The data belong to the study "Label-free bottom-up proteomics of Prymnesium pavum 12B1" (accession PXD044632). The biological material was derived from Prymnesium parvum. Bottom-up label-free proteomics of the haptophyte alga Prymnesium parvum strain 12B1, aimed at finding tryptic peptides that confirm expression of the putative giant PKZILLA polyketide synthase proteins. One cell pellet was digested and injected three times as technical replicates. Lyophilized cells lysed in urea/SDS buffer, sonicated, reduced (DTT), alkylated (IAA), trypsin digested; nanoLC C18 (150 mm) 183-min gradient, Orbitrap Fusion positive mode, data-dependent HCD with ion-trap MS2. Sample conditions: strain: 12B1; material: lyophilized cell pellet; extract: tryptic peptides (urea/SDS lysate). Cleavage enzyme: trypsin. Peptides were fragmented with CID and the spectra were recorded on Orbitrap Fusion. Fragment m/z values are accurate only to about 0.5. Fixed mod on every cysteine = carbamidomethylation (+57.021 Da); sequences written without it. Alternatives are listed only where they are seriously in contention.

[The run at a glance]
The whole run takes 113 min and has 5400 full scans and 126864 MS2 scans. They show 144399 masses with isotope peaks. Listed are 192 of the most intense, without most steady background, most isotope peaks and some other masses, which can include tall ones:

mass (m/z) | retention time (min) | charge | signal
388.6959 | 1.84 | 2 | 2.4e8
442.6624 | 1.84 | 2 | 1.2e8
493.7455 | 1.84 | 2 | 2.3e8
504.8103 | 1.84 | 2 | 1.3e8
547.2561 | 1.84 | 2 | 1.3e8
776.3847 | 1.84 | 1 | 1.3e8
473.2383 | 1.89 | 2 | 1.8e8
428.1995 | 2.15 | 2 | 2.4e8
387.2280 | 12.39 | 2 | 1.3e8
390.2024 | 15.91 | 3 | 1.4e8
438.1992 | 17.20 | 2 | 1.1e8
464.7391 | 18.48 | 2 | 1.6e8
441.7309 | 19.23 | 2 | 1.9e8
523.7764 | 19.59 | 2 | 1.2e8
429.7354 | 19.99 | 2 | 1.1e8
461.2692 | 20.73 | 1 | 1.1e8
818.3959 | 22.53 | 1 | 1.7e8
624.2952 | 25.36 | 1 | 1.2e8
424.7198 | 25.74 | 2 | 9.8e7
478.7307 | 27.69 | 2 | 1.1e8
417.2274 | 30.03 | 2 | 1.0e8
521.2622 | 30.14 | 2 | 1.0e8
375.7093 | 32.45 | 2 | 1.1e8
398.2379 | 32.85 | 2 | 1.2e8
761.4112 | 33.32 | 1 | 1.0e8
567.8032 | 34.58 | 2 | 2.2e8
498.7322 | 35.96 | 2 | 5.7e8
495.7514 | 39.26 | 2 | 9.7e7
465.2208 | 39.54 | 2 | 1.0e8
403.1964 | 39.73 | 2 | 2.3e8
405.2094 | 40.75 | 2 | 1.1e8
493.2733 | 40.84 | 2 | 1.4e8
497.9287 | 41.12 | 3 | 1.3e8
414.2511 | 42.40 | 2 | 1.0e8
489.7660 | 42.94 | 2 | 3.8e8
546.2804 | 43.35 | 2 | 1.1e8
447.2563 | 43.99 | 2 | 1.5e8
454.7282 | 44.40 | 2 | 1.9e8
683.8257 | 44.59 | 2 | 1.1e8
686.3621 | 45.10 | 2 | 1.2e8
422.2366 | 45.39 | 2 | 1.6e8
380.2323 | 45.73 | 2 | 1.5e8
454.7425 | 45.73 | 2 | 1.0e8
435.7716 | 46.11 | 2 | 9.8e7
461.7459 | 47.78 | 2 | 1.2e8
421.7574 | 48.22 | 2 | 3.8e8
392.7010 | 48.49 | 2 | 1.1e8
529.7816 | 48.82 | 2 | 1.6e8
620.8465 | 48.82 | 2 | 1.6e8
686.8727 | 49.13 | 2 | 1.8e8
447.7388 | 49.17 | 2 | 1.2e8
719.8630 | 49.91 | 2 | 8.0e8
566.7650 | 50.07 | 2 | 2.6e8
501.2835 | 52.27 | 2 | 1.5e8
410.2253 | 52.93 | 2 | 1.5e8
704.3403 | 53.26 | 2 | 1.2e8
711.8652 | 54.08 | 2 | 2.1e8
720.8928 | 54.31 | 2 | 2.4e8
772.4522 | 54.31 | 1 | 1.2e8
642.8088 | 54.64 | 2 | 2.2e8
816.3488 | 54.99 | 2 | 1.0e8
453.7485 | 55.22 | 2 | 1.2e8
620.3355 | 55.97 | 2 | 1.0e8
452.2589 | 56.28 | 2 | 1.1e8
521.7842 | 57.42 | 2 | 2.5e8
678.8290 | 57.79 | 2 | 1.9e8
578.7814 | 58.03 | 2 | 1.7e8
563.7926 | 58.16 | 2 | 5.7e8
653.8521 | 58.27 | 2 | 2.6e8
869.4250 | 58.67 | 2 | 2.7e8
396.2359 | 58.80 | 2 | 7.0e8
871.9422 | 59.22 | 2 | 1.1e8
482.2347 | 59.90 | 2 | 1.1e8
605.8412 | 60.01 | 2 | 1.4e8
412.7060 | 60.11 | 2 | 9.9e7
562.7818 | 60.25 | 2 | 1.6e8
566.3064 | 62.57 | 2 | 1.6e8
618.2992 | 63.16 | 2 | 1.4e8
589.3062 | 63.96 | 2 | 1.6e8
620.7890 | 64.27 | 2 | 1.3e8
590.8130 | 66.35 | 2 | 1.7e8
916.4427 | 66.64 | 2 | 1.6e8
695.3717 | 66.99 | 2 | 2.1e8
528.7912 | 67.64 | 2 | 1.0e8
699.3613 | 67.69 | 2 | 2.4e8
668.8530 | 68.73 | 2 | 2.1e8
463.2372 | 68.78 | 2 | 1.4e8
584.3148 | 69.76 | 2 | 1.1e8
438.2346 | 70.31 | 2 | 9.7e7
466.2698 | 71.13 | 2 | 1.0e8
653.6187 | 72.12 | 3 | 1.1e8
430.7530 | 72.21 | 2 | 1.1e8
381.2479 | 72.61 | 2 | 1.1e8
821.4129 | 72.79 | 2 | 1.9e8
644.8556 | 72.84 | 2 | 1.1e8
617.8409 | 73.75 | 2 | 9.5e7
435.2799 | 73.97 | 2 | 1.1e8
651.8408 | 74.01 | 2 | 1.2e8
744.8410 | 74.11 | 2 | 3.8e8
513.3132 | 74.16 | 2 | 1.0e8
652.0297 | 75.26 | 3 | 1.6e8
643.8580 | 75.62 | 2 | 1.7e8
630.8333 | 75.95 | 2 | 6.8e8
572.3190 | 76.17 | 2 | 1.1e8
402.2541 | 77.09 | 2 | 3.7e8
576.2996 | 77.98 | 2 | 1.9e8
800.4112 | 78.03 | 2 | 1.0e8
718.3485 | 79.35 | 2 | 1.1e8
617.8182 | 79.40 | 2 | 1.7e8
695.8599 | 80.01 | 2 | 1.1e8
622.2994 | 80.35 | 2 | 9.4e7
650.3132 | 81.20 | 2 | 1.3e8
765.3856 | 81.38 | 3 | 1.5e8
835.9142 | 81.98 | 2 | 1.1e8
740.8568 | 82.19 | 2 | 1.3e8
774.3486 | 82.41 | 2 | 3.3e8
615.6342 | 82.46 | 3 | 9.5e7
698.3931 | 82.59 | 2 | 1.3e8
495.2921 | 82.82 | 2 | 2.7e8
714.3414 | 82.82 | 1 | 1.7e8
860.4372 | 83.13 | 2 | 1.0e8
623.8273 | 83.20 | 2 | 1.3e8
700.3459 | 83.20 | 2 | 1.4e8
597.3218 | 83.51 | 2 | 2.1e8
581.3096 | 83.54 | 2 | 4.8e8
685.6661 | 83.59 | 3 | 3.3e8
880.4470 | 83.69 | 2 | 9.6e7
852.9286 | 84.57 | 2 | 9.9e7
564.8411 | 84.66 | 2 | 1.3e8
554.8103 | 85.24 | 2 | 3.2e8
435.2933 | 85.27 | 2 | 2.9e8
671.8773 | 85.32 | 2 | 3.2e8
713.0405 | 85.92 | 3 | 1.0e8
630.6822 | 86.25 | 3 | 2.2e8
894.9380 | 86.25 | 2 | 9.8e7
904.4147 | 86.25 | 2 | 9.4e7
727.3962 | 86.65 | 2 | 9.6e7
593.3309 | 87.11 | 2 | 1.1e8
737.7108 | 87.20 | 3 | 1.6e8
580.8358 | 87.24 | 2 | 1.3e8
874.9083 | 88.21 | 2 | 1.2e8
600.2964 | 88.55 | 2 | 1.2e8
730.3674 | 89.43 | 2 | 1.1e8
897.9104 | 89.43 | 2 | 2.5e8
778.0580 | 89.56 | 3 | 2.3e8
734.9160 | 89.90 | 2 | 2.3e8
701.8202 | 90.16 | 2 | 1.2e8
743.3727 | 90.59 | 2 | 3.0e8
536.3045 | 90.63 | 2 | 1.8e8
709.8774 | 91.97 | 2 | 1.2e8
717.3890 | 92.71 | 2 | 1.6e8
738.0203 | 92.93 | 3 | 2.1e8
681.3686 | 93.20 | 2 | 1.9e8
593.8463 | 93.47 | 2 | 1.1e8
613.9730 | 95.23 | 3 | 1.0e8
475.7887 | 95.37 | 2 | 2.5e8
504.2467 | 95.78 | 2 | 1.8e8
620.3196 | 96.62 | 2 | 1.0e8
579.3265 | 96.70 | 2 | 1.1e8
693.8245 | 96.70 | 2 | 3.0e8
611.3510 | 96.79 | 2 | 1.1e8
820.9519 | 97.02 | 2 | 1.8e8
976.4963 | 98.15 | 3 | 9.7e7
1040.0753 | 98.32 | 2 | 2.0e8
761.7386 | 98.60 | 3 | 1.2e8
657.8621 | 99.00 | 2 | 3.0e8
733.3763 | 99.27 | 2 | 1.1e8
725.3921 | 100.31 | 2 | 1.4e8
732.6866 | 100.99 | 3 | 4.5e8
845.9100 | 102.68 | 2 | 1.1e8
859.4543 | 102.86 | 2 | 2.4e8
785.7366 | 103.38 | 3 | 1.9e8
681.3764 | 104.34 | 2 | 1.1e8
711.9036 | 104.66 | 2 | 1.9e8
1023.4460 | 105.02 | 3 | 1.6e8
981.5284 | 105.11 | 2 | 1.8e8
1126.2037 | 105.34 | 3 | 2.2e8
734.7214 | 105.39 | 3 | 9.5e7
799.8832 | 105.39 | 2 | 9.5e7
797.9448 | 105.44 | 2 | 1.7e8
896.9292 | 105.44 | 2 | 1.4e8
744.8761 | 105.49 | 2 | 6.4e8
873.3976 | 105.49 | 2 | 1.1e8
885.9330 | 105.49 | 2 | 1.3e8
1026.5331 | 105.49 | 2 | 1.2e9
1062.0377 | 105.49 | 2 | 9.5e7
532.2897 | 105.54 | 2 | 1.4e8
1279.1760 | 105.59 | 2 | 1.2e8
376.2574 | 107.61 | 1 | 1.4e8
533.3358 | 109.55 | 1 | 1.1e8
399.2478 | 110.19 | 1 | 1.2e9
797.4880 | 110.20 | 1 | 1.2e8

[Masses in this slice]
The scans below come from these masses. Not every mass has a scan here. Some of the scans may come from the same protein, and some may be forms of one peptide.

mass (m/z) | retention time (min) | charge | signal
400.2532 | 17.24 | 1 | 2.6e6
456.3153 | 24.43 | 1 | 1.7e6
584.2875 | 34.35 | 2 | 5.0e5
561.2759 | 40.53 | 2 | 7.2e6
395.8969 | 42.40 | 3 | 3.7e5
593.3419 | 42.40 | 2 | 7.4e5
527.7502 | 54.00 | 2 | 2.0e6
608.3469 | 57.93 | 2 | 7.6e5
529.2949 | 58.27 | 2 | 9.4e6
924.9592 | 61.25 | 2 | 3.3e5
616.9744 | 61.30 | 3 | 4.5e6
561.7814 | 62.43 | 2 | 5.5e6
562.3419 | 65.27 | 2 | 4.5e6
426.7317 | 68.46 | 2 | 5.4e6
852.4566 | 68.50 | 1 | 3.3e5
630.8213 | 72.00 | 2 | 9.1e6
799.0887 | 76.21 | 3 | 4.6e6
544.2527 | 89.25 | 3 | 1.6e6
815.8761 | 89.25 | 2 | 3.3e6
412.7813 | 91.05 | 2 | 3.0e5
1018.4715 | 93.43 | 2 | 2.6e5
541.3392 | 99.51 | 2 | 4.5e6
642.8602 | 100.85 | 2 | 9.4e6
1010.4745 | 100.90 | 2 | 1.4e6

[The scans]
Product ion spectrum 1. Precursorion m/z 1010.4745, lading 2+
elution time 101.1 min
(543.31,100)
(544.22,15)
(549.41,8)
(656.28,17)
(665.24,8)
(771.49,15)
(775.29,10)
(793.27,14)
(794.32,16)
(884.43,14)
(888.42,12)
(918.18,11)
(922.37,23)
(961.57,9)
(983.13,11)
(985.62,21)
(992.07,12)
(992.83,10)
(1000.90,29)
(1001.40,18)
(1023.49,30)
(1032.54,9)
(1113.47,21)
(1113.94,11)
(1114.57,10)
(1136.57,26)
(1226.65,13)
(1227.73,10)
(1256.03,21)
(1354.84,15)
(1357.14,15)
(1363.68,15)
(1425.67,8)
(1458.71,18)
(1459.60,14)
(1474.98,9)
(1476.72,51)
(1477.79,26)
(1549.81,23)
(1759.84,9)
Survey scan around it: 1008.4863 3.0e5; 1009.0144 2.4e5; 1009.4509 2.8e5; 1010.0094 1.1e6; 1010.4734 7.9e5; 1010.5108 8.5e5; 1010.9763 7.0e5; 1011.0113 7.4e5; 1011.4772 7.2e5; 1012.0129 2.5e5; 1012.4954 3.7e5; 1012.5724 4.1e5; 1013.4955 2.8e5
Fragment annotation:
y4: 549.41
y6 +MN: 794.32
y7 +Q: 922.37
y8 +T: 1023.49
y9 +L: 1136.57
y15++: 888.42
b7: 771.49
b8 +L: 884.43
b11 +LTQ: 1226.65
prec-H2O++: 1001.40
b11 13C: 1227.73
Candidate sequences:
- LMDEGPQLLTQMNECIK (confidence 99%)
Protein: Uncharacterized protein (AB1Y20_009044, A0AB34JZM0)

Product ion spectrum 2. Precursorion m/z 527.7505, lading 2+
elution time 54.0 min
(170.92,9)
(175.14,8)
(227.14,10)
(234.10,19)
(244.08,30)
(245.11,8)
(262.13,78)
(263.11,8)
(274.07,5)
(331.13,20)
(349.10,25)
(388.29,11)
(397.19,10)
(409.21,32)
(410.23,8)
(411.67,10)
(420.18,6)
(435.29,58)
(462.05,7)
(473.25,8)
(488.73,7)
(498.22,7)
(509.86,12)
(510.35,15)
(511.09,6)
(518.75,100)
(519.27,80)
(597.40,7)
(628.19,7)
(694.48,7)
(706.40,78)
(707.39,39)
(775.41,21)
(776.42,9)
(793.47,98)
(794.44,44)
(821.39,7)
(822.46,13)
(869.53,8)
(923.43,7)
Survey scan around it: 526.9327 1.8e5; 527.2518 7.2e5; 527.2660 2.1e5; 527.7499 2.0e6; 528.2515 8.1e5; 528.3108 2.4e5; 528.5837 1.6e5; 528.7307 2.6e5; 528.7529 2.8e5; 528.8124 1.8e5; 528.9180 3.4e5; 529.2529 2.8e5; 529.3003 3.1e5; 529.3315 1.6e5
Fragment annotation:
y1 +R: 175.14
y3 +FS: 409.21
y6 +PSI: 706.40
y7 +S: 793.47
y7++: 397.19
b3 +CTS: 349.10
y7-H2O++: 388.29
b2-H2O: 244.08
b3-H2O: 331.13
b6-H2O: 628.19
a2: 234.10
y2 or b2: 262.13
b7-H2O or y7-H2O: 775.41
prec-H2O++: 518.75
y3 13C: 410.23
y6 13C: 707.39
y7 13C: 794.44
Candidate sequences:
- CTSPSIFSR (confidence 99%)
Protein: Uncharacterized protein (AB1Y20_009044, A0AB34JZM0)

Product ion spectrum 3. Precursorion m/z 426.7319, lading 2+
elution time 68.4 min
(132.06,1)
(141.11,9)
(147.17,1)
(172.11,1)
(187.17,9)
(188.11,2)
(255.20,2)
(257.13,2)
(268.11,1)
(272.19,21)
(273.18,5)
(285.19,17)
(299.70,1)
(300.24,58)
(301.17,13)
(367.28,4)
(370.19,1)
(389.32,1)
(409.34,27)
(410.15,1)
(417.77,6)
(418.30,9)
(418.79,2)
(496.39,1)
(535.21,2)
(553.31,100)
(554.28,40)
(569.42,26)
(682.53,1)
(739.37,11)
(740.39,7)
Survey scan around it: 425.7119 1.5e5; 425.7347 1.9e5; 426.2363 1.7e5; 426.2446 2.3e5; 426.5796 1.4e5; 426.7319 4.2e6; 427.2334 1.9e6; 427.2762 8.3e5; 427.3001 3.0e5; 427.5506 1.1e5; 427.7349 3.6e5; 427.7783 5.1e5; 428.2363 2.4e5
Fragment annotation:
y1 +K: 147.17
y5: 553.31
y6 +W: 739.37
b2 +LW: 300.24
y5-H2O: 535.21
a2: 272.19
prec-H2O++: 417.77
y5 13C: 554.28
y6 13C: 740.39
Candidate sequences:
- LWGTFTK (confidence 99%)
Protein: Uncharacterized protein (AB1Y20_009044, A0AB34JZM0)

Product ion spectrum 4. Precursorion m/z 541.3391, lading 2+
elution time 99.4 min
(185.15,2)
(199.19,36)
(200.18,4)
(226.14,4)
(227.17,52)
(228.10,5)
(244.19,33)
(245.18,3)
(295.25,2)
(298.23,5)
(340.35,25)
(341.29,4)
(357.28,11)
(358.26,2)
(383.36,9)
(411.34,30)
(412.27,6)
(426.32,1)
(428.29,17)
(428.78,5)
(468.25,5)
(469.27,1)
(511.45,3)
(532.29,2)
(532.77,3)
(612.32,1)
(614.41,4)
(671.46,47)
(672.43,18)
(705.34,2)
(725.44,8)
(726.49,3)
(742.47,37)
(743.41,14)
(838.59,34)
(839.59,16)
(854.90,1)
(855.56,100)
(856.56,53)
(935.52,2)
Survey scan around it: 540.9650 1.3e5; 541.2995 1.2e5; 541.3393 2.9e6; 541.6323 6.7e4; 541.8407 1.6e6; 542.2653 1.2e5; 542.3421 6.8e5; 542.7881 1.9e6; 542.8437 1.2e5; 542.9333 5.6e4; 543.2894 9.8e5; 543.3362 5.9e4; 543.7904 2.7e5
Fragment annotation:
y2 +PK: 244.19
y3 +I: 357.28
y5 +AW: 614.41
y6 +G: 671.46
y7 +A: 742.47
y8 +L: 855.56
y8++: 428.29
b2 +LI: 227.17
b3 +L: 340.35
b4 +A: 411.34
b5 +G: 468.25
b8 +AWI: 838.59
b9 +P: 935.52
y2-H2O: 226.14
a2: 199.19
a4: 383.36
a6: 511.45
y3 13C: 358.26
b4 13C: 412.27
b5 13C: 469.27
y6 13C: 672.43
y7 13C: 743.41
b8 13C: 839.59
y8 13C: 856.56
Candidate sequences:
- LILAGAWIPK (confidence 99%)
Protein: Uncharacterized protein (AB1Y20_009044, A0AB34JZM0)

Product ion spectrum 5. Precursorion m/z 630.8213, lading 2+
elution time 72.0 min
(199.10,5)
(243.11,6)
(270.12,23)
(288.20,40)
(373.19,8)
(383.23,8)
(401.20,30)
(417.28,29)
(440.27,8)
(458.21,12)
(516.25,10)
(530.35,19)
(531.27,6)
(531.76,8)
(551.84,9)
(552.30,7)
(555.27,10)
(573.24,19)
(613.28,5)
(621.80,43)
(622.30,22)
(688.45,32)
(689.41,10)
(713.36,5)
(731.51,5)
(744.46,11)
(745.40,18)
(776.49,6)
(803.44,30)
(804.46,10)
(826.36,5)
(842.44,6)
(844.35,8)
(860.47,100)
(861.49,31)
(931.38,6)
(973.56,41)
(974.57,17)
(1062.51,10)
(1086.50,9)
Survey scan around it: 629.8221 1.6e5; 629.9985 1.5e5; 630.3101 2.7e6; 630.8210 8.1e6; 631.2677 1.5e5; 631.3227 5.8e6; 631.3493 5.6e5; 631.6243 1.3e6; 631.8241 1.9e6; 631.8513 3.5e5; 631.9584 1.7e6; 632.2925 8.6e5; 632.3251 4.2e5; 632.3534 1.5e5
Fragment annotation:
y2 +LR: 288.20
y3 +E: 417.28
y4 +L: 530.35
y6 +GT: 688.45
y7 +D: 803.44
y8 +G: 860.47
y9 +L: 973.56
y10++ +E: 551.84
b4: 401.20
b5 +G: 458.21
b6 +D: 573.24
b8 +GT: 731.51
b9 +L: 844.35
b11 +EL: 1086.50
y8-H2O: 842.44
b3-H2O: 270.12
b4-H2O: 383.23
b5-H2O: 440.27
b6-H2O: 555.27
b8-H2O: 713.36
b9-H2O: 826.36
a4: 373.19
prec-H2O++: 621.80
y4 13C: 531.27
y6 13C: 689.41
y7 13C: 804.46
y8 13C: 861.49
y9 13C: 974.57
Candidate sequences:
- ASELGDGTLELR (confidence 99%)
Protein: Uncharacterized protein (AB1Y20_009044, A0AB34JZM0)

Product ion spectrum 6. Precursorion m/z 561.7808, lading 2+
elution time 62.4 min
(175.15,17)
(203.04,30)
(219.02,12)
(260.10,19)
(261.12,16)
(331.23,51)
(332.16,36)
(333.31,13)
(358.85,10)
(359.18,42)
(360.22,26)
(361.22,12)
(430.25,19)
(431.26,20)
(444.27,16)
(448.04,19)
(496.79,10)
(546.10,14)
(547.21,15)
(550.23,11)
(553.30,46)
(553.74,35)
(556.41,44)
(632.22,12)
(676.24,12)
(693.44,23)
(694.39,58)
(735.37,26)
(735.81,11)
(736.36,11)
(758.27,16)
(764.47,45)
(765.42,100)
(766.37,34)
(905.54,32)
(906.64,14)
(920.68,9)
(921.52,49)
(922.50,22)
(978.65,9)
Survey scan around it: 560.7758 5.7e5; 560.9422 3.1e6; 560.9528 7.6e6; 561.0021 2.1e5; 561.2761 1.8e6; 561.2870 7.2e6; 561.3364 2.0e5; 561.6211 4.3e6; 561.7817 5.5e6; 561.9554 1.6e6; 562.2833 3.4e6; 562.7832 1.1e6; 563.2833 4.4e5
Fragment annotation:
y6: 693.44
y7 +A: 764.47
b2 +MA: 203.04
b3 +G: 260.10
b4 +V: 359.18
b5 +A: 430.25
a2: 175.15
a4: 331.23
b7 or y6-NH3: 676.24
prec-NH3++: 553.74
Candidate sequences:
- MAGVAFVDGQK (confidence 99%)
Protein: 3-hydroxyacyl-[acyl-carrier-protein] dehydratase (AB1Y20_014401, A0AB34IF45)

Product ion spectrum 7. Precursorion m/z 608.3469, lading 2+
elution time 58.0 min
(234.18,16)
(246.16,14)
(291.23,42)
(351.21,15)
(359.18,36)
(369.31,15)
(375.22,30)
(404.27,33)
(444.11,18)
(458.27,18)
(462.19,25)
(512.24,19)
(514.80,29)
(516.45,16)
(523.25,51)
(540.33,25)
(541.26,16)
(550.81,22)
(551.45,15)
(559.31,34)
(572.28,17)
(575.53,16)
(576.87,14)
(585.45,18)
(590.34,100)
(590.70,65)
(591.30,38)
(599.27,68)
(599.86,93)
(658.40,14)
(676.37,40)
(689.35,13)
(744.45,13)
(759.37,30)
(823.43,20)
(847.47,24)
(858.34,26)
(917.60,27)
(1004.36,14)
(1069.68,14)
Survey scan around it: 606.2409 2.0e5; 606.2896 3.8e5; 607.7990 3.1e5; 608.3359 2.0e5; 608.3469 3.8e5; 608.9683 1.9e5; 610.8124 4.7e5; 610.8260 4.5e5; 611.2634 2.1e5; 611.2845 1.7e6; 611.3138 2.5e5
Fragment annotation:
y2 +VK: 246.16
y3 +E: 375.22
y5 +SI: 575.53
y6 +T: 676.37
y8 +QL: 917.60
y10++ +AQ: 559.31
b5: 540.33
b10: 1069.68
y6-H2O: 658.40
b8-H2O: 823.43
y9++ or b5-NH3: 523.25
prec-H2O++: 599.27
Candidate sequences:
- VAQQLTSIEVK (confidence 99%)
Protein: C2 NT-type domain-containing protein (AB1Y20_021771, A0AB34JME7)

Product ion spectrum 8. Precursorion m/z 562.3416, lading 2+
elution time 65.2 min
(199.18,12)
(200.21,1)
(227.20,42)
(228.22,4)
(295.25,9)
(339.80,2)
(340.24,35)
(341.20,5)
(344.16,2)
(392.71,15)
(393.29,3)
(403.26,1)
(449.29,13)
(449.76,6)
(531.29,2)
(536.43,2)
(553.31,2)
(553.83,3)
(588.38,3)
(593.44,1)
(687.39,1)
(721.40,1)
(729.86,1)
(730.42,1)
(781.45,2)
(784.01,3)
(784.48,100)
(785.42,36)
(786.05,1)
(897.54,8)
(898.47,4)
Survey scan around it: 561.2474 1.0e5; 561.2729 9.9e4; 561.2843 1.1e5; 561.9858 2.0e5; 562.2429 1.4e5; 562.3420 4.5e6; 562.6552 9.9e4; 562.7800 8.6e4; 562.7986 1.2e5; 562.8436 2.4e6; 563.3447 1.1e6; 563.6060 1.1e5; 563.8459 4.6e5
Fragment annotation:
y4: 403.26
y7 +GGA: 588.38
y9 +PV: 784.48
y9++: 392.71
y10 +I: 897.54
y10++: 449.29
b2 +LL: 227.20
b3 +I: 340.24
b5 +PV: 536.43
b6 +G: 593.44
a2: 199.18
y9 13C: 785.42
y10 13C: 898.47
Candidate sequences:
- LLIPVGGAGAQK (confidence 99%)
Protein: Uncharacterized protein (AB1Y20_009044, A0AB34JZM0)

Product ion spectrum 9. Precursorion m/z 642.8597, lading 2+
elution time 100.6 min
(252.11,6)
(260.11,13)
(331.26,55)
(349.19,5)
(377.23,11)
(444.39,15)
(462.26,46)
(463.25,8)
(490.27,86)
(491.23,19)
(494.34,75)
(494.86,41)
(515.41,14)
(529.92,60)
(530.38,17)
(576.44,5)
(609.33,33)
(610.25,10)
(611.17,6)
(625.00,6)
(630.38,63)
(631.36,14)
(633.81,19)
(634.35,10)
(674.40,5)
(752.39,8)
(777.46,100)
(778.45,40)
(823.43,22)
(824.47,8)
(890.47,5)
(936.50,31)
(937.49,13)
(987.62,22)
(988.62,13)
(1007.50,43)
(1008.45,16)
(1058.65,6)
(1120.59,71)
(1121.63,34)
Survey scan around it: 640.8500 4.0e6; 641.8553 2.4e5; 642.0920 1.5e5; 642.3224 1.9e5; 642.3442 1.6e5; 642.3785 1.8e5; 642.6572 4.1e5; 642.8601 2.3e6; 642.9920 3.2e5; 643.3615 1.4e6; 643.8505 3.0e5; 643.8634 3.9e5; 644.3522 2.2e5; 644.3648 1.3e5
Fragment annotation:
y2 +IK: 260.11
y3 +A: 331.26
y4 +I: 444.39
y5 +A: 515.41
y6 +D: 630.38
y7 +F: 777.46
y8 +L: 890.47
y9 +P: 987.62
y9++: 494.34
y10 +A: 1058.65
y10++: 529.92
b4-H2O: 377.23
b5-H2O: 490.27
b7-H2O: 752.39
b8-H2O: 823.43
b9-H2O: 936.50
b10-H2O: 1007.50
b11-H2O: 1120.59
prec-H2O++: 633.81
b5-H2O 13C: 491.23
y6 13C: 631.36
y7 13C: 778.45
b8-H2O 13C: 824.47
b9-H2O 13C: 937.49
y9 13C: 988.62
b10-H2O 13C: 1008.45
b11-H2O 13C: 1121.63
Candidate sequences:
- EPAPLFDAIAIK (confidence 99%)
Protein: 3-hydroxyacyl-[acyl-carrier-protein] dehydratase (AB1Y20_014401, A0AB34IF45)

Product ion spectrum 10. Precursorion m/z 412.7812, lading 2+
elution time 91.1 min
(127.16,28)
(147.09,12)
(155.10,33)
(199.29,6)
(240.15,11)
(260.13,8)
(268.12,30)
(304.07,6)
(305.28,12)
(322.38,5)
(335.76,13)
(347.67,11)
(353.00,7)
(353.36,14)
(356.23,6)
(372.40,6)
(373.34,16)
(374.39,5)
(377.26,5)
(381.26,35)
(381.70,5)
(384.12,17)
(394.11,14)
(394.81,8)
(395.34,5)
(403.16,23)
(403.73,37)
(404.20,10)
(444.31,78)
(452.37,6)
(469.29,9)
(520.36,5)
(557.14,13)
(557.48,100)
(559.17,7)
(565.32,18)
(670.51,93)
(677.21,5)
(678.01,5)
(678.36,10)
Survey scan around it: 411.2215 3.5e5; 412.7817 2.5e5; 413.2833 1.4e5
Fragment annotation:
y1 +K: 147.09
y2 +L: 260.13
y3 +L: 373.34
y4 +A: 444.31
y5 +L: 557.48
y6 +L: 670.51
y6++: 335.76
b2 +GP: 155.10
b3 +L: 268.12
b4 +L: 381.26
b5 +A: 452.37
b6 +L: 565.32
b7 +L: 678.36
y3-NH3: 356.23
a2: 127.16
a3: 240.15
prec-H2O++: 403.73
y3 13C: 374.39
Candidate sequences:
- GPLLALLK (confidence 99%)
Protein: Uncharacterized protein (AB1Y20_013683, A0AB34IFT9)

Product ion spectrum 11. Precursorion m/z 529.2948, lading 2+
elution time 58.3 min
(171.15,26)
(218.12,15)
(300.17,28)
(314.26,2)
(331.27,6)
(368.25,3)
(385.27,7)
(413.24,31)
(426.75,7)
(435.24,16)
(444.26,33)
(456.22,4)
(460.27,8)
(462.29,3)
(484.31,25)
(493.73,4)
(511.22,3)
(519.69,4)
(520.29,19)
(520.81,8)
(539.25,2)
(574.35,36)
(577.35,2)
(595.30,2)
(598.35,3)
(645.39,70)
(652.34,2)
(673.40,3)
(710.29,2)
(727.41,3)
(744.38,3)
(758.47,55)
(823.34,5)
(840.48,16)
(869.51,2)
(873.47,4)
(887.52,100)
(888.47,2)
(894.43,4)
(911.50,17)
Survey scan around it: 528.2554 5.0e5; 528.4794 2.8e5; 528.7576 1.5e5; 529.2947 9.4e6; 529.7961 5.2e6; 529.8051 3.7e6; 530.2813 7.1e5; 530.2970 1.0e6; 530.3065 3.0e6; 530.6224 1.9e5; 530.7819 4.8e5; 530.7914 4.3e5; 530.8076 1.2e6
Fragment annotation:
y2 +AK: 218.12
y3 +L: 331.27
y4 +E: 460.27
y5 +N: 574.35
y6 +A: 645.39
y7 +L: 758.47
y8 +E: 887.52
y8++: 444.26
y9++ +V: 493.73
b2 +AV: 171.15
b3 +E: 300.17
b4 +L: 413.24
b5 +A: 484.31
b6 +N: 598.35
b7 +E: 727.41
b8 +L: 840.48
b9 +A: 911.50
y3-NH3: 314.26
y8-H2O: 869.51
y8-H2O++: 435.24
b7-NH3: 710.29
b9-NH3: 894.43
a4: 385.27
prec-H2O++: 520.29
y8 13C: 888.47
Candidate sequences:
- AVELANELAK (confidence 99%)
Protein: Uncharacterized protein (AB1Y20_009044, A0AB34JZM0)

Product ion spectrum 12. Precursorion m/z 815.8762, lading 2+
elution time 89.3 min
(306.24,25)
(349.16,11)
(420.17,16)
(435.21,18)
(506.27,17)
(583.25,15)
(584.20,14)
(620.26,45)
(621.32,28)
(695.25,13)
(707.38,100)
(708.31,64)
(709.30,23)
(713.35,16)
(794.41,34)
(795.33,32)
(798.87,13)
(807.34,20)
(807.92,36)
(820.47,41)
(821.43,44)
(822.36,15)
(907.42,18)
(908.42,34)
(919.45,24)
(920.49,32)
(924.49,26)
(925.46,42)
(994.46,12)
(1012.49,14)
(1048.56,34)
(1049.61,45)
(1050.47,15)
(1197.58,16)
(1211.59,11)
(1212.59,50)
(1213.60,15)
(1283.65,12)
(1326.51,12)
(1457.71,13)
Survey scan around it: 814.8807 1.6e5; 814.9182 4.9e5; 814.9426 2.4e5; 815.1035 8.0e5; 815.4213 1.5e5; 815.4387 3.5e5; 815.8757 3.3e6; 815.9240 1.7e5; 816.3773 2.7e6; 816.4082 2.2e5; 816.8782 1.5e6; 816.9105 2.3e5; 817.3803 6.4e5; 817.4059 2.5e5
Fragment annotation:
y2 +MR: 306.24
y3 +E: 435.21
y4 +A: 506.27
y5 +N: 620.26
y6 +S: 707.38
y7 +L: 820.47
y8 +V: 919.45
y9 +E: 1048.56
y10 +Y: 1211.59
b3 +YAN: 349.16
b4 +A: 420.17
b5 +Y: 583.25
b8 +EVL: 924.49
b6-NH3: 695.25
b7-NH3: 794.41
b8-NH3: 907.42
b9-NH3: 994.46
Candidate sequences:
- YANAYEVLSNAEMR (confidence 99%)
Protein: J domain-containing protein (AB1Y20_016849, A0AB34IDJ8)

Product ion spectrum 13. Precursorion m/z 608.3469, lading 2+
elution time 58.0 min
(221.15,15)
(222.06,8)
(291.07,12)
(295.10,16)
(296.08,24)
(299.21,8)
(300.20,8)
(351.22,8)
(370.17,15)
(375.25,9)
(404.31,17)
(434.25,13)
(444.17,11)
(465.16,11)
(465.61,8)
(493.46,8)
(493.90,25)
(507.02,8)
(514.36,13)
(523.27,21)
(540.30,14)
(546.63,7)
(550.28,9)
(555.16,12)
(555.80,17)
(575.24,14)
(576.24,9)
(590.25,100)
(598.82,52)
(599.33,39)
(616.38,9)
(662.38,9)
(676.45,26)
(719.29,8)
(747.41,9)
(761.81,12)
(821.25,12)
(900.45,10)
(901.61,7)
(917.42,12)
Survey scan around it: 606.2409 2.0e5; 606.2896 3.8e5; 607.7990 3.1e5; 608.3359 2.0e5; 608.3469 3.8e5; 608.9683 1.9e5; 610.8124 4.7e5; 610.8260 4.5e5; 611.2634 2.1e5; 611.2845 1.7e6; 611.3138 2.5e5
Same precursor as scan 7 and at about the same time. Shared peaks include scan 7's b5, y3, y5, y6 and y8.
Fragment annotation:
y3 +EVK: 375.25
y5 +SI: 575.24
y6 +T: 676.45
y8 +QL: 917.42
b3 +VAQ: 299.21
b5 +QL: 540.30
y8-NH3: 900.45
b5-NH3 or y9++: 523.27
prec-H2O++: 599.33
y8-NH3 13C: 901.61
Candidate sequences:
- VAQQLTSIEVK (confidence 99%)
Protein: C2 NT-type domain-containing protein (AB1Y20_021771, A0AB34JME7)

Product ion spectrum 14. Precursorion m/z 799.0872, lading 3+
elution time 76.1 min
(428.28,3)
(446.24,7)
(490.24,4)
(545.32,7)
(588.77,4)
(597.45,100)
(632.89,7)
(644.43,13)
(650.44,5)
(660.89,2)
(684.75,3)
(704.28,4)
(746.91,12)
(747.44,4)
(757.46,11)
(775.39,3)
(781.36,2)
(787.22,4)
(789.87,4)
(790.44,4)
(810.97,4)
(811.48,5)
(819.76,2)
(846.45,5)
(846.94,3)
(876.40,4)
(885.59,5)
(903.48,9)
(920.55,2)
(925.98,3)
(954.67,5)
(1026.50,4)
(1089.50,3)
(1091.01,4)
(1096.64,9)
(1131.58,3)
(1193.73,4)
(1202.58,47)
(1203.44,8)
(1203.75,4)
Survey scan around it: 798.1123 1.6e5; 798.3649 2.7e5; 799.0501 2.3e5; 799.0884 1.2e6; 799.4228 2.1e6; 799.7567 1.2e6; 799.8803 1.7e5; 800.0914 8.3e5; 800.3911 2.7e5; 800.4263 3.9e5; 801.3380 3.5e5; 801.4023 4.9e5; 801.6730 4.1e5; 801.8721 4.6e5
Fragment annotation:
y4: 446.24
y5 +V: 545.32
y6 +V: 644.43
y7 +I: 757.46
y9 +GA: 885.59
y11 +PN: 1096.64
y12 +P: 1193.73
y12++: 597.45
y13++ +A: 632.89
y17++: 846.45
y19++ +SE: 954.67
y21++ +GS: 1026.50
y22++ +E: 1091.01
b7: 704.28
b8 +A: 775.39
b9 +K: 903.48
b11 +PM: 1131.58
b12 +A: 1202.58
b13++ +P: 650.44
b18++: 876.40
b19++ +V: 925.98
y4-H2O: 428.28
y15++ or b15-H2O++: 746.91
b12 13C: 1203.44
Candidate sequences:
- LTEGSSEAKPMAPPNGAIVVGTIR (confidence 99%)
Protein: Uncharacterized protein (AB1Y20_009044, A0AB34JZM0)

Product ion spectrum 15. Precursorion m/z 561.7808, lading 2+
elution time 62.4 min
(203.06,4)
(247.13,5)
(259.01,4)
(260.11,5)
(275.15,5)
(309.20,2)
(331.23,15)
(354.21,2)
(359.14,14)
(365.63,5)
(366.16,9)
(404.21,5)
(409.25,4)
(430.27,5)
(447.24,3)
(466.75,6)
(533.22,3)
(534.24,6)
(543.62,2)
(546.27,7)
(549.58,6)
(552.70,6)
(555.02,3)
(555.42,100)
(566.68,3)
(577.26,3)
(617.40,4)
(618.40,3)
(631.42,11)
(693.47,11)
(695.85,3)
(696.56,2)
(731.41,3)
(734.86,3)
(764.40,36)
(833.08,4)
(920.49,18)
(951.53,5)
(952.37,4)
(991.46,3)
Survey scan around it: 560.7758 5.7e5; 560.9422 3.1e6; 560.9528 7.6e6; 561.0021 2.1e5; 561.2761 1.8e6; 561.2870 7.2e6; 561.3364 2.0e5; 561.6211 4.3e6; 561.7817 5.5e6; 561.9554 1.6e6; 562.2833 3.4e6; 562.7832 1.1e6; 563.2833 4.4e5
Same precursor as scan 6 and at about the same time. The peaks in common include that scan's b2, b3, b4, y6 and y7.
Fragment annotation:
y2 +QK: 275.15
y4 +DG: 447.24
y5 +V: 546.27
y6 +F: 693.47
y7 +A: 764.40
y9 +GV: 920.49
y10 +A: 991.46
b2 +MA: 203.06
b3 +G: 260.11
b4 +V: 359.14
b6 +AF: 577.26
a4: 331.23
Candidate sequences:
- MAGVAFVDGQK (confidence 99%)
Protein: 3-hydroxyacyl-[acyl-carrier-protein] dehydratase (AB1Y20_014401, A0AB34IF45)

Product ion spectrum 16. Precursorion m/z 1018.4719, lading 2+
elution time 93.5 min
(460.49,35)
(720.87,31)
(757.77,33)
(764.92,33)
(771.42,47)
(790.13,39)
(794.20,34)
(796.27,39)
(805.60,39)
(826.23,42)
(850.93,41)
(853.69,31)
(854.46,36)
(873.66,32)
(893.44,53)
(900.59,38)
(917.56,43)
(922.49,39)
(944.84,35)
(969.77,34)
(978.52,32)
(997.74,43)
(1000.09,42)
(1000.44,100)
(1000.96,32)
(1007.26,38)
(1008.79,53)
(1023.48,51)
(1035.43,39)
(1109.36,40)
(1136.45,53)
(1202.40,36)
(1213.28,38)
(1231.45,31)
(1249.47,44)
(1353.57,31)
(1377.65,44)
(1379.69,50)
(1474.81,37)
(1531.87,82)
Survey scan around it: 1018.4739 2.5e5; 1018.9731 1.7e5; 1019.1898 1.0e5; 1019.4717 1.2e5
Compared with scan 1, the neutral mass is about 15.99 Da heavier. Recurring here: that scan's y6, y7, y8 and y9. Moved by the same mass: scan 1's b8 to 900.59.
Fragment annotation:
y6: 794.20
y7 +Q: 922.49
y8 +T: 1023.48
y9 +L: 1136.45
y10 +L: 1249.47
y11 +Q: 1377.65
y12 +P: 1474.81
y13 +G: 1531.87
b8: 900.59
Candidate sequences:
- LM[Oxidation]DEGPQLLTQMNECIK (confidence 99%)
Protein: Uncharacterized protein (AB1Y20_009044, A0AB34JZM0)

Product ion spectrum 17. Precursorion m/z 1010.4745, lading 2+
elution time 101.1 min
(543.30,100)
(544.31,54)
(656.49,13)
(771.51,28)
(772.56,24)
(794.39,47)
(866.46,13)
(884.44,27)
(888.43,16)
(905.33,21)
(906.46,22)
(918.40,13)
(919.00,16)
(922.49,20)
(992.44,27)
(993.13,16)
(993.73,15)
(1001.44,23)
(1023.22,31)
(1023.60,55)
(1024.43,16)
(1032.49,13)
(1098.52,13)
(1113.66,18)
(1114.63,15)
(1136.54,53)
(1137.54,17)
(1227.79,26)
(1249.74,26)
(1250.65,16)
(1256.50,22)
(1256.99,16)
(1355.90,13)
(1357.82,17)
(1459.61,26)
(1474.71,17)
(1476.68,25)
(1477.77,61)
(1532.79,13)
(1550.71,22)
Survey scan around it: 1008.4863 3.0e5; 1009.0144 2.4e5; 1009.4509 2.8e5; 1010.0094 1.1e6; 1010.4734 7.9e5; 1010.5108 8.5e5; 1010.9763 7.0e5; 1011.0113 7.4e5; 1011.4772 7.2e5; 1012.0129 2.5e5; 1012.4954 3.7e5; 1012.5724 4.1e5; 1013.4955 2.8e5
The same precursor as scan 1 and at about the same time. Shared peaks include scan 1's b7, b8, y6, y7, y8, y9 and y15++.
Fragment annotation:
y6: 794.39
y7 +Q: 922.49
y8 +T: 1023.60
y9 +L: 1136.54
y10 +L: 1249.74
y12 +PQ: 1474.71
y15++ +DEG: 888.43
b7: 771.51
b8 +L: 884.44
b10 +LT: 1098.52
b12 +QM: 1357.82
b8-H2O: 866.46
prec-H2O++: 1001.44
y8 13C: 1024.43
y9 13C: 1137.54
y10 13C: 1250.65
Candidate sequences:
- LMDEGPQLLTQMNECIK (confidence 99%)
Protein: Uncharacterized protein (AB1Y20_009044, A0AB34JZM0)

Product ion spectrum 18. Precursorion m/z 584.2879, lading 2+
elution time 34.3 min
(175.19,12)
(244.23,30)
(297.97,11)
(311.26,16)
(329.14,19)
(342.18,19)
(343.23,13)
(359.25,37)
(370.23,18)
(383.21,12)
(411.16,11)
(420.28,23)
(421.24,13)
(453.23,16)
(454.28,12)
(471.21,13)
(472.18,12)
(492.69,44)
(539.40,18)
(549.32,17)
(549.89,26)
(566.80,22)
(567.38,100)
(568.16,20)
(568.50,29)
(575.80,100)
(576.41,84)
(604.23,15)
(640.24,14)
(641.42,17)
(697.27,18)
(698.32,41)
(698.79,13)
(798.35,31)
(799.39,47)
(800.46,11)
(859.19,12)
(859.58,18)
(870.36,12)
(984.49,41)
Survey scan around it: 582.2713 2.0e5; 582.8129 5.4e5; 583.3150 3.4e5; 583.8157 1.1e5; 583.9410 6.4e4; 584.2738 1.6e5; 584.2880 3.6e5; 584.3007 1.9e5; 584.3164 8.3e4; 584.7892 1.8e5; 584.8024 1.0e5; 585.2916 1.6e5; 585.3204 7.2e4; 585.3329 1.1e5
Fragment annotation:
y1 +R: 175.19
y4 +STG: 420.28
y6 +GY: 640.24
y7 +G: 697.27
y8 +T: 798.35
y11++ +GGA: 492.69
b5: 370.23
b6 +T: 471.21
b6-H2O: 453.23
b8-H2O: 567.38
a5: 342.18
Candidate sequences:
- ALGGATGGYSTGR (confidence 99%)
Protein: Aminotransferase class I/classII large domain-containing protein (AB1Y20_004379, A0AB34IWH4)

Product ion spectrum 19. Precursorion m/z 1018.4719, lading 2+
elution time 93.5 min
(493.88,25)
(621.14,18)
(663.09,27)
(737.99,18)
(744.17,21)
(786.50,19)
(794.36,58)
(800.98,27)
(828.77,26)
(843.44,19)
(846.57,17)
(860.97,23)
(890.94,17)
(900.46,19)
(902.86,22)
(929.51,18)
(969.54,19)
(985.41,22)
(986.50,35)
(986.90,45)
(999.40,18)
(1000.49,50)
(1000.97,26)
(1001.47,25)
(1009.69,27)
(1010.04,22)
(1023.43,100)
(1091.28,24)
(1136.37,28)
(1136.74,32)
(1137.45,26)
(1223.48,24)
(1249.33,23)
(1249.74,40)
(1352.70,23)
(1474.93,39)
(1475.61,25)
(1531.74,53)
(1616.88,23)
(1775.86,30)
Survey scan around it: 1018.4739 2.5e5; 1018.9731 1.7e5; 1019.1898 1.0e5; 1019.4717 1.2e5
Same precursor as scan 16 and at about the same time. Recurring here: scan 16's b8, y6, y8, y9, y10, y12 and y13.
Fragment annotation:
y5: 663.09
y6 +M: 794.36
y8 +TQ: 1023.43
y9 +L: 1136.74
y10 +L: 1249.74
y12 +PQ: 1474.93
y12++: 737.99
y13 +G: 1531.74
y15 +DE: 1775.86
b8: 900.46
b14: 1616.88
prec-H2O++: 1009.69
Candidate sequences:
- LM[Oxidation]DEGPQLLTQMNECIK (confidence 99%)
Protein: Uncharacterized protein (AB1Y20_009044, A0AB34JZM0)

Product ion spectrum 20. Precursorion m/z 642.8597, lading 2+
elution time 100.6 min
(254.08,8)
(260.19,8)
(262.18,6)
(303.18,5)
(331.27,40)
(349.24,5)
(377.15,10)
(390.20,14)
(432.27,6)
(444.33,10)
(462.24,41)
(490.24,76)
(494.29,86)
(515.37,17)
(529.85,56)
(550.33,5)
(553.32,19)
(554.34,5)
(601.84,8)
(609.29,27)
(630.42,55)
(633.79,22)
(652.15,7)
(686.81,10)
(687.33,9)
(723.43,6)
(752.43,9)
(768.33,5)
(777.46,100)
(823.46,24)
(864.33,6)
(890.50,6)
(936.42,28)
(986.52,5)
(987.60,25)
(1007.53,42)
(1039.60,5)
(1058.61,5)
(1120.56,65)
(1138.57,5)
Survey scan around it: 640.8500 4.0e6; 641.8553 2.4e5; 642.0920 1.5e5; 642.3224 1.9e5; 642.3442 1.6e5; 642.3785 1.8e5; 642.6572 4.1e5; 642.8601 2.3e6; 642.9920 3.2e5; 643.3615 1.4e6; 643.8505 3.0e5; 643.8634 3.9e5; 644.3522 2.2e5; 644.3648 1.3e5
The same precursor as scan 9 and at about the same time. Shared peaks include that scan's y5, y6, y7, y8, y9, y9++, y10 and y10++.
Fragment annotation:
y2 +IK: 260.19
y3 +A: 331.27
y4 +I: 444.33
y5 +A: 515.37
y6 +D: 630.42
y7 +F: 777.46
y8 +L: 890.50
y9 +P: 987.60
y9++: 494.29
y10 +A: 1058.61
y10++: 529.85
b4-H2O: 377.15
b5-H2O: 490.24
b7-H2O: 752.43
b8-H2O: 823.46
b9-H2O: 936.42
b10-H2O: 1007.53
b11-H2O: 1120.56
prec-H2O++: 633.79
Candidate sequences:
- EPAPLFDAIAIK (confidence 99%)
Protein: 3-hydroxyacyl-[acyl-carrier-protein] dehydratase (AB1Y20_014401, A0AB34IF45)

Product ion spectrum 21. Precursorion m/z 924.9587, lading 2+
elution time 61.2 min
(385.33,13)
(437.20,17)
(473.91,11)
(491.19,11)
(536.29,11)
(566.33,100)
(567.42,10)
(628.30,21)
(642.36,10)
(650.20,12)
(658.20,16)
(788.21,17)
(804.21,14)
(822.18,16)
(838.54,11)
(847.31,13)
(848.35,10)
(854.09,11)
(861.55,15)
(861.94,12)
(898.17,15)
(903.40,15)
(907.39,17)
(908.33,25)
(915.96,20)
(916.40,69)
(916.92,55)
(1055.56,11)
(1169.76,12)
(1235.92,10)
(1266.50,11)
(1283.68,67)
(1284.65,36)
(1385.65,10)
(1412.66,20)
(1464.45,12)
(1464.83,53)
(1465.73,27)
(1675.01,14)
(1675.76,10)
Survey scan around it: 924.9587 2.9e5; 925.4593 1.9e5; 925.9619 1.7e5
Fragment annotation:
y3 +YVR: 437.20
y4 +E: 566.33
y13: 1464.83
b3 +NNR: 385.33
b10: 1055.56
b12 +LD: 1283.68
b12++: 642.36
b13 +E: 1412.66
b15 +YV: 1675.01
b6-H2O: 650.20
b12-NH3: 1266.50
prec-H2O++: 916.40
prec-NH3++: 916.92
y4 13C: 567.42
b12 13C: 1284.65
y13 13C: 1465.73
Candidate sequences:
- NNRPVSANTTLDEYVR (confidence 90%)
Protein: Uncharacterized protein (AB1Y20_009044, A0AB34JZM0)

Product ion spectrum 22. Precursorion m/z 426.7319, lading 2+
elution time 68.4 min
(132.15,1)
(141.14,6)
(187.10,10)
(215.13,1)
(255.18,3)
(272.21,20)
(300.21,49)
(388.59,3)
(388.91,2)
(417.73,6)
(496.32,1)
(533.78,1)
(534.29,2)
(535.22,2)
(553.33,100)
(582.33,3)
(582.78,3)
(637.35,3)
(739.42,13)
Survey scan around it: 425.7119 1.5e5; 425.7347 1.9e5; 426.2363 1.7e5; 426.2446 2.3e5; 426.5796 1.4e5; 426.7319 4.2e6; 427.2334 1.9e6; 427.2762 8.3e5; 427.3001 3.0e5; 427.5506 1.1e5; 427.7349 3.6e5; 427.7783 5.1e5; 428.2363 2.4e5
Same precursor as scan 3 and at about the same time. The peaks in common include scan 3's b2, y5 and y6.
Fragment annotation:
y5: 553.33
y6 +W: 739.42
b2 +LW: 300.21
y5-H2O: 535.22
a2: 272.21
prec-H2O++: 417.73
Candidate sequences:
- LWGTFTK (confidence 99%)
Protein: Uncharacterized protein (AB1Y20_009044, A0AB34JZM0)

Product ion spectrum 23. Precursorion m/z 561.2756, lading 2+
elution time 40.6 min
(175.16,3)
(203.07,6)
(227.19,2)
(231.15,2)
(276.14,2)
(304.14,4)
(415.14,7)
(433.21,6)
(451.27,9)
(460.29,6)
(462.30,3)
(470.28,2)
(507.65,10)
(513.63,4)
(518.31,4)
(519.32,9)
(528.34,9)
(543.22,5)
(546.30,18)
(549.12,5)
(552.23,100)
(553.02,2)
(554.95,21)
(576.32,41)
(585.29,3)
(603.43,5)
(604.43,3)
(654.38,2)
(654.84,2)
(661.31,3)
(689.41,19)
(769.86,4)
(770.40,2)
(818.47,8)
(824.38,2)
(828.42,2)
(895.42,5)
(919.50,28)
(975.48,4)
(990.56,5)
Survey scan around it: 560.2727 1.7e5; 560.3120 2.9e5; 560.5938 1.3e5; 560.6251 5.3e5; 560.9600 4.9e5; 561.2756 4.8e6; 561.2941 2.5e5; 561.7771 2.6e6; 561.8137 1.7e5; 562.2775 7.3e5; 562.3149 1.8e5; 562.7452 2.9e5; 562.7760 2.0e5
Fragment annotation:
y4: 462.30
y5 +G: 519.32
y6 +G: 576.32
y7 +L: 689.41
y8 +E: 818.47
y9 +T: 919.50
y9++: 460.29
y10 +A: 990.56
b2 +MA: 203.07
b3 +T: 304.14
b4 +E: 433.21
b5 +L: 546.30
b6 +G: 603.43
b10: 975.48
y9-H2O++: 451.27
b4-H2O: 415.14
b5-H2O: 528.34
b6-H2O: 585.29
b9-H2O: 828.42
a2: 175.16
a5: 518.31
prec-H2O++: 552.23
Candidate sequences:
- MATELGGSVEK (confidence 99%)
Protein: Uncharacterized protein (AB1Y20_009044, A0AB34JZM0)

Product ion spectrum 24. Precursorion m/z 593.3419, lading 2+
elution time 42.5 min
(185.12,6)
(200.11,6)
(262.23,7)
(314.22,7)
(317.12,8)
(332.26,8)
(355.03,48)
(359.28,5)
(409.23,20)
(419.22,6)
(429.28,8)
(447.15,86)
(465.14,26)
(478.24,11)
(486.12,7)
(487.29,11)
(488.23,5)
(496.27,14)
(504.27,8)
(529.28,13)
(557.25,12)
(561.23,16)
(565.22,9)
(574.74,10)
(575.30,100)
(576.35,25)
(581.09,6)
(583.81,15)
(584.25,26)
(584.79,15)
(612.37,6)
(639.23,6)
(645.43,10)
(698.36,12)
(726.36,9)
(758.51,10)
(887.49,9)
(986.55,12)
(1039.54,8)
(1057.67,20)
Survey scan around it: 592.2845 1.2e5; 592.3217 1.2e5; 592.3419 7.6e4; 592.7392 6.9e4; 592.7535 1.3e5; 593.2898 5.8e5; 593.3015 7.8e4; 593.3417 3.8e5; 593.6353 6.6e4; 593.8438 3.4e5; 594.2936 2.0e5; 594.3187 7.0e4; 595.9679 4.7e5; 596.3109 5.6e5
Relative to scan 11, the neutral mass is about 128.09 Da heavier. The peaks in common include that scan's y6, y7 and y8. Moved by the same mass: that scan's b5 to 612.37 (b6 here), b6 to 726.36 (b7 here).
Fragment annotation:
y6: 645.43
y7 +L: 758.51
y8 +E: 887.49
y9 +V: 986.55
y10 +A: 1057.67
y10++: 529.28
b6: 612.37
b7 +N: 726.36
b7-H2O++: 355.03
prec-H2O++: 584.25
Candidate sequences:
- KAVELANELAK (confidence 99%)
Protein: Uncharacterized protein (AB1Y20_009044, A0AB34JZM0)

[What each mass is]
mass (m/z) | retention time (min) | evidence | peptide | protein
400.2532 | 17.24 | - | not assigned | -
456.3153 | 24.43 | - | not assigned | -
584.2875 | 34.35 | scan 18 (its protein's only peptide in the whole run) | ALGGATGGYSTGR | Aminotransferase class I/classII large domain-containing protein (A0AB34IWH4) (rests on one peptide)
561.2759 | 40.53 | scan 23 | MATELGGSVEK | Uncharacterized protein (A0AB34JZM0)
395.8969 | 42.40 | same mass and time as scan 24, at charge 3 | KAVELANELAK | Uncharacterized protein (A0AB34JZM0)
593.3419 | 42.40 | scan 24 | KAVELANELAK | Uncharacterized protein (A0AB34JZM0)
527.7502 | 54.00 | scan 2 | CTSPSIFSR | Uncharacterized protein (A0AB34JZM0)
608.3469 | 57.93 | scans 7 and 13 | VAQQLTSIEVK | C2 NT-type domain-containing protein (A0AB34JME7)
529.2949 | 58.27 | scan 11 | AVELANELAK | Uncharacterized protein (A0AB34JZM0)
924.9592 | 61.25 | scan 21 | NNRPVSANTTLDEYVR | Uncharacterized protein (A0AB34JZM0)
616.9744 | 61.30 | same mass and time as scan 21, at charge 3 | NNRPVSANTTLDEYVR | Uncharacterized protein (A0AB34JZM0)
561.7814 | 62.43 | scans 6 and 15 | MAGVAFVDGQK | 3-hydroxyacyl-[acyl-carrier-protein] dehydratase (A0AB34IF45)
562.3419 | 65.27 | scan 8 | LLIPVGGAGAQK | Uncharacterized protein (A0AB34JZM0)
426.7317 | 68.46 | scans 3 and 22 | LWGTFTK | Uncharacterized protein (A0AB34JZM0)
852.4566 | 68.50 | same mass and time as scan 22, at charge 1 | LWGTFTK | Uncharacterized protein (A0AB34JZM0)
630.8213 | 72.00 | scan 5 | ASELGDGTLELR | Uncharacterized protein (A0AB34JZM0)
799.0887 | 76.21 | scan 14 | LTEGSSEAKPMAPPNGAIVVGTIR | Uncharacterized protein (A0AB34JZM0)
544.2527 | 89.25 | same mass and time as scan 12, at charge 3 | YANAYEVLSNAEMR | J domain-containing protein (A0AB34IDJ8)
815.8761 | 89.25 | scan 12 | YANAYEVLSNAEMR | J domain-containing protein (A0AB34IDJ8)
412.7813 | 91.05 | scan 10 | GPLLALLK | Uncharacterized protein (A0AB34IFT9)
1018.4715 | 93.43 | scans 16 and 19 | LM[Oxidation]DEGPQLLTQMNECIK | Uncharacterized protein (A0AB34JZM0)
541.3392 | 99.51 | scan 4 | LILAGAWIPK | Uncharacterized protein (A0AB34JZM0)
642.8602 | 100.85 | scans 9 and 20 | EPAPLFDAIAIK | 3-hydroxyacyl-[acyl-carrier-protein] dehydratase (A0AB34IF45)
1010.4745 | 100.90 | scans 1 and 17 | LMDEGPQLLTQMNECIK | Uncharacterized protein (A0AB34JZM0)

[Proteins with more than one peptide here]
- Scans 1, 2, 3, 4, 5, 8, 11, 14, 16, 17, 19, 21, 22, 23 and 24: 11 peptides of Uncharacterized protein (AB1Y20_009044, A0AB34JZM0). These scans cover residues 70-94, 134-157, 209-226, 316-325, 350-361, 489-500, 511-527 and 540-550 of its 552 residues.
- Scans 6, 9, 15 and 20: 2 peptides of 3-hydroxyacyl-[acyl-carrier-protein] dehydratase (AB1Y20_014401, A0AB34IF45). These scans cover residues 56-67 and 181-191 of its 207 residues.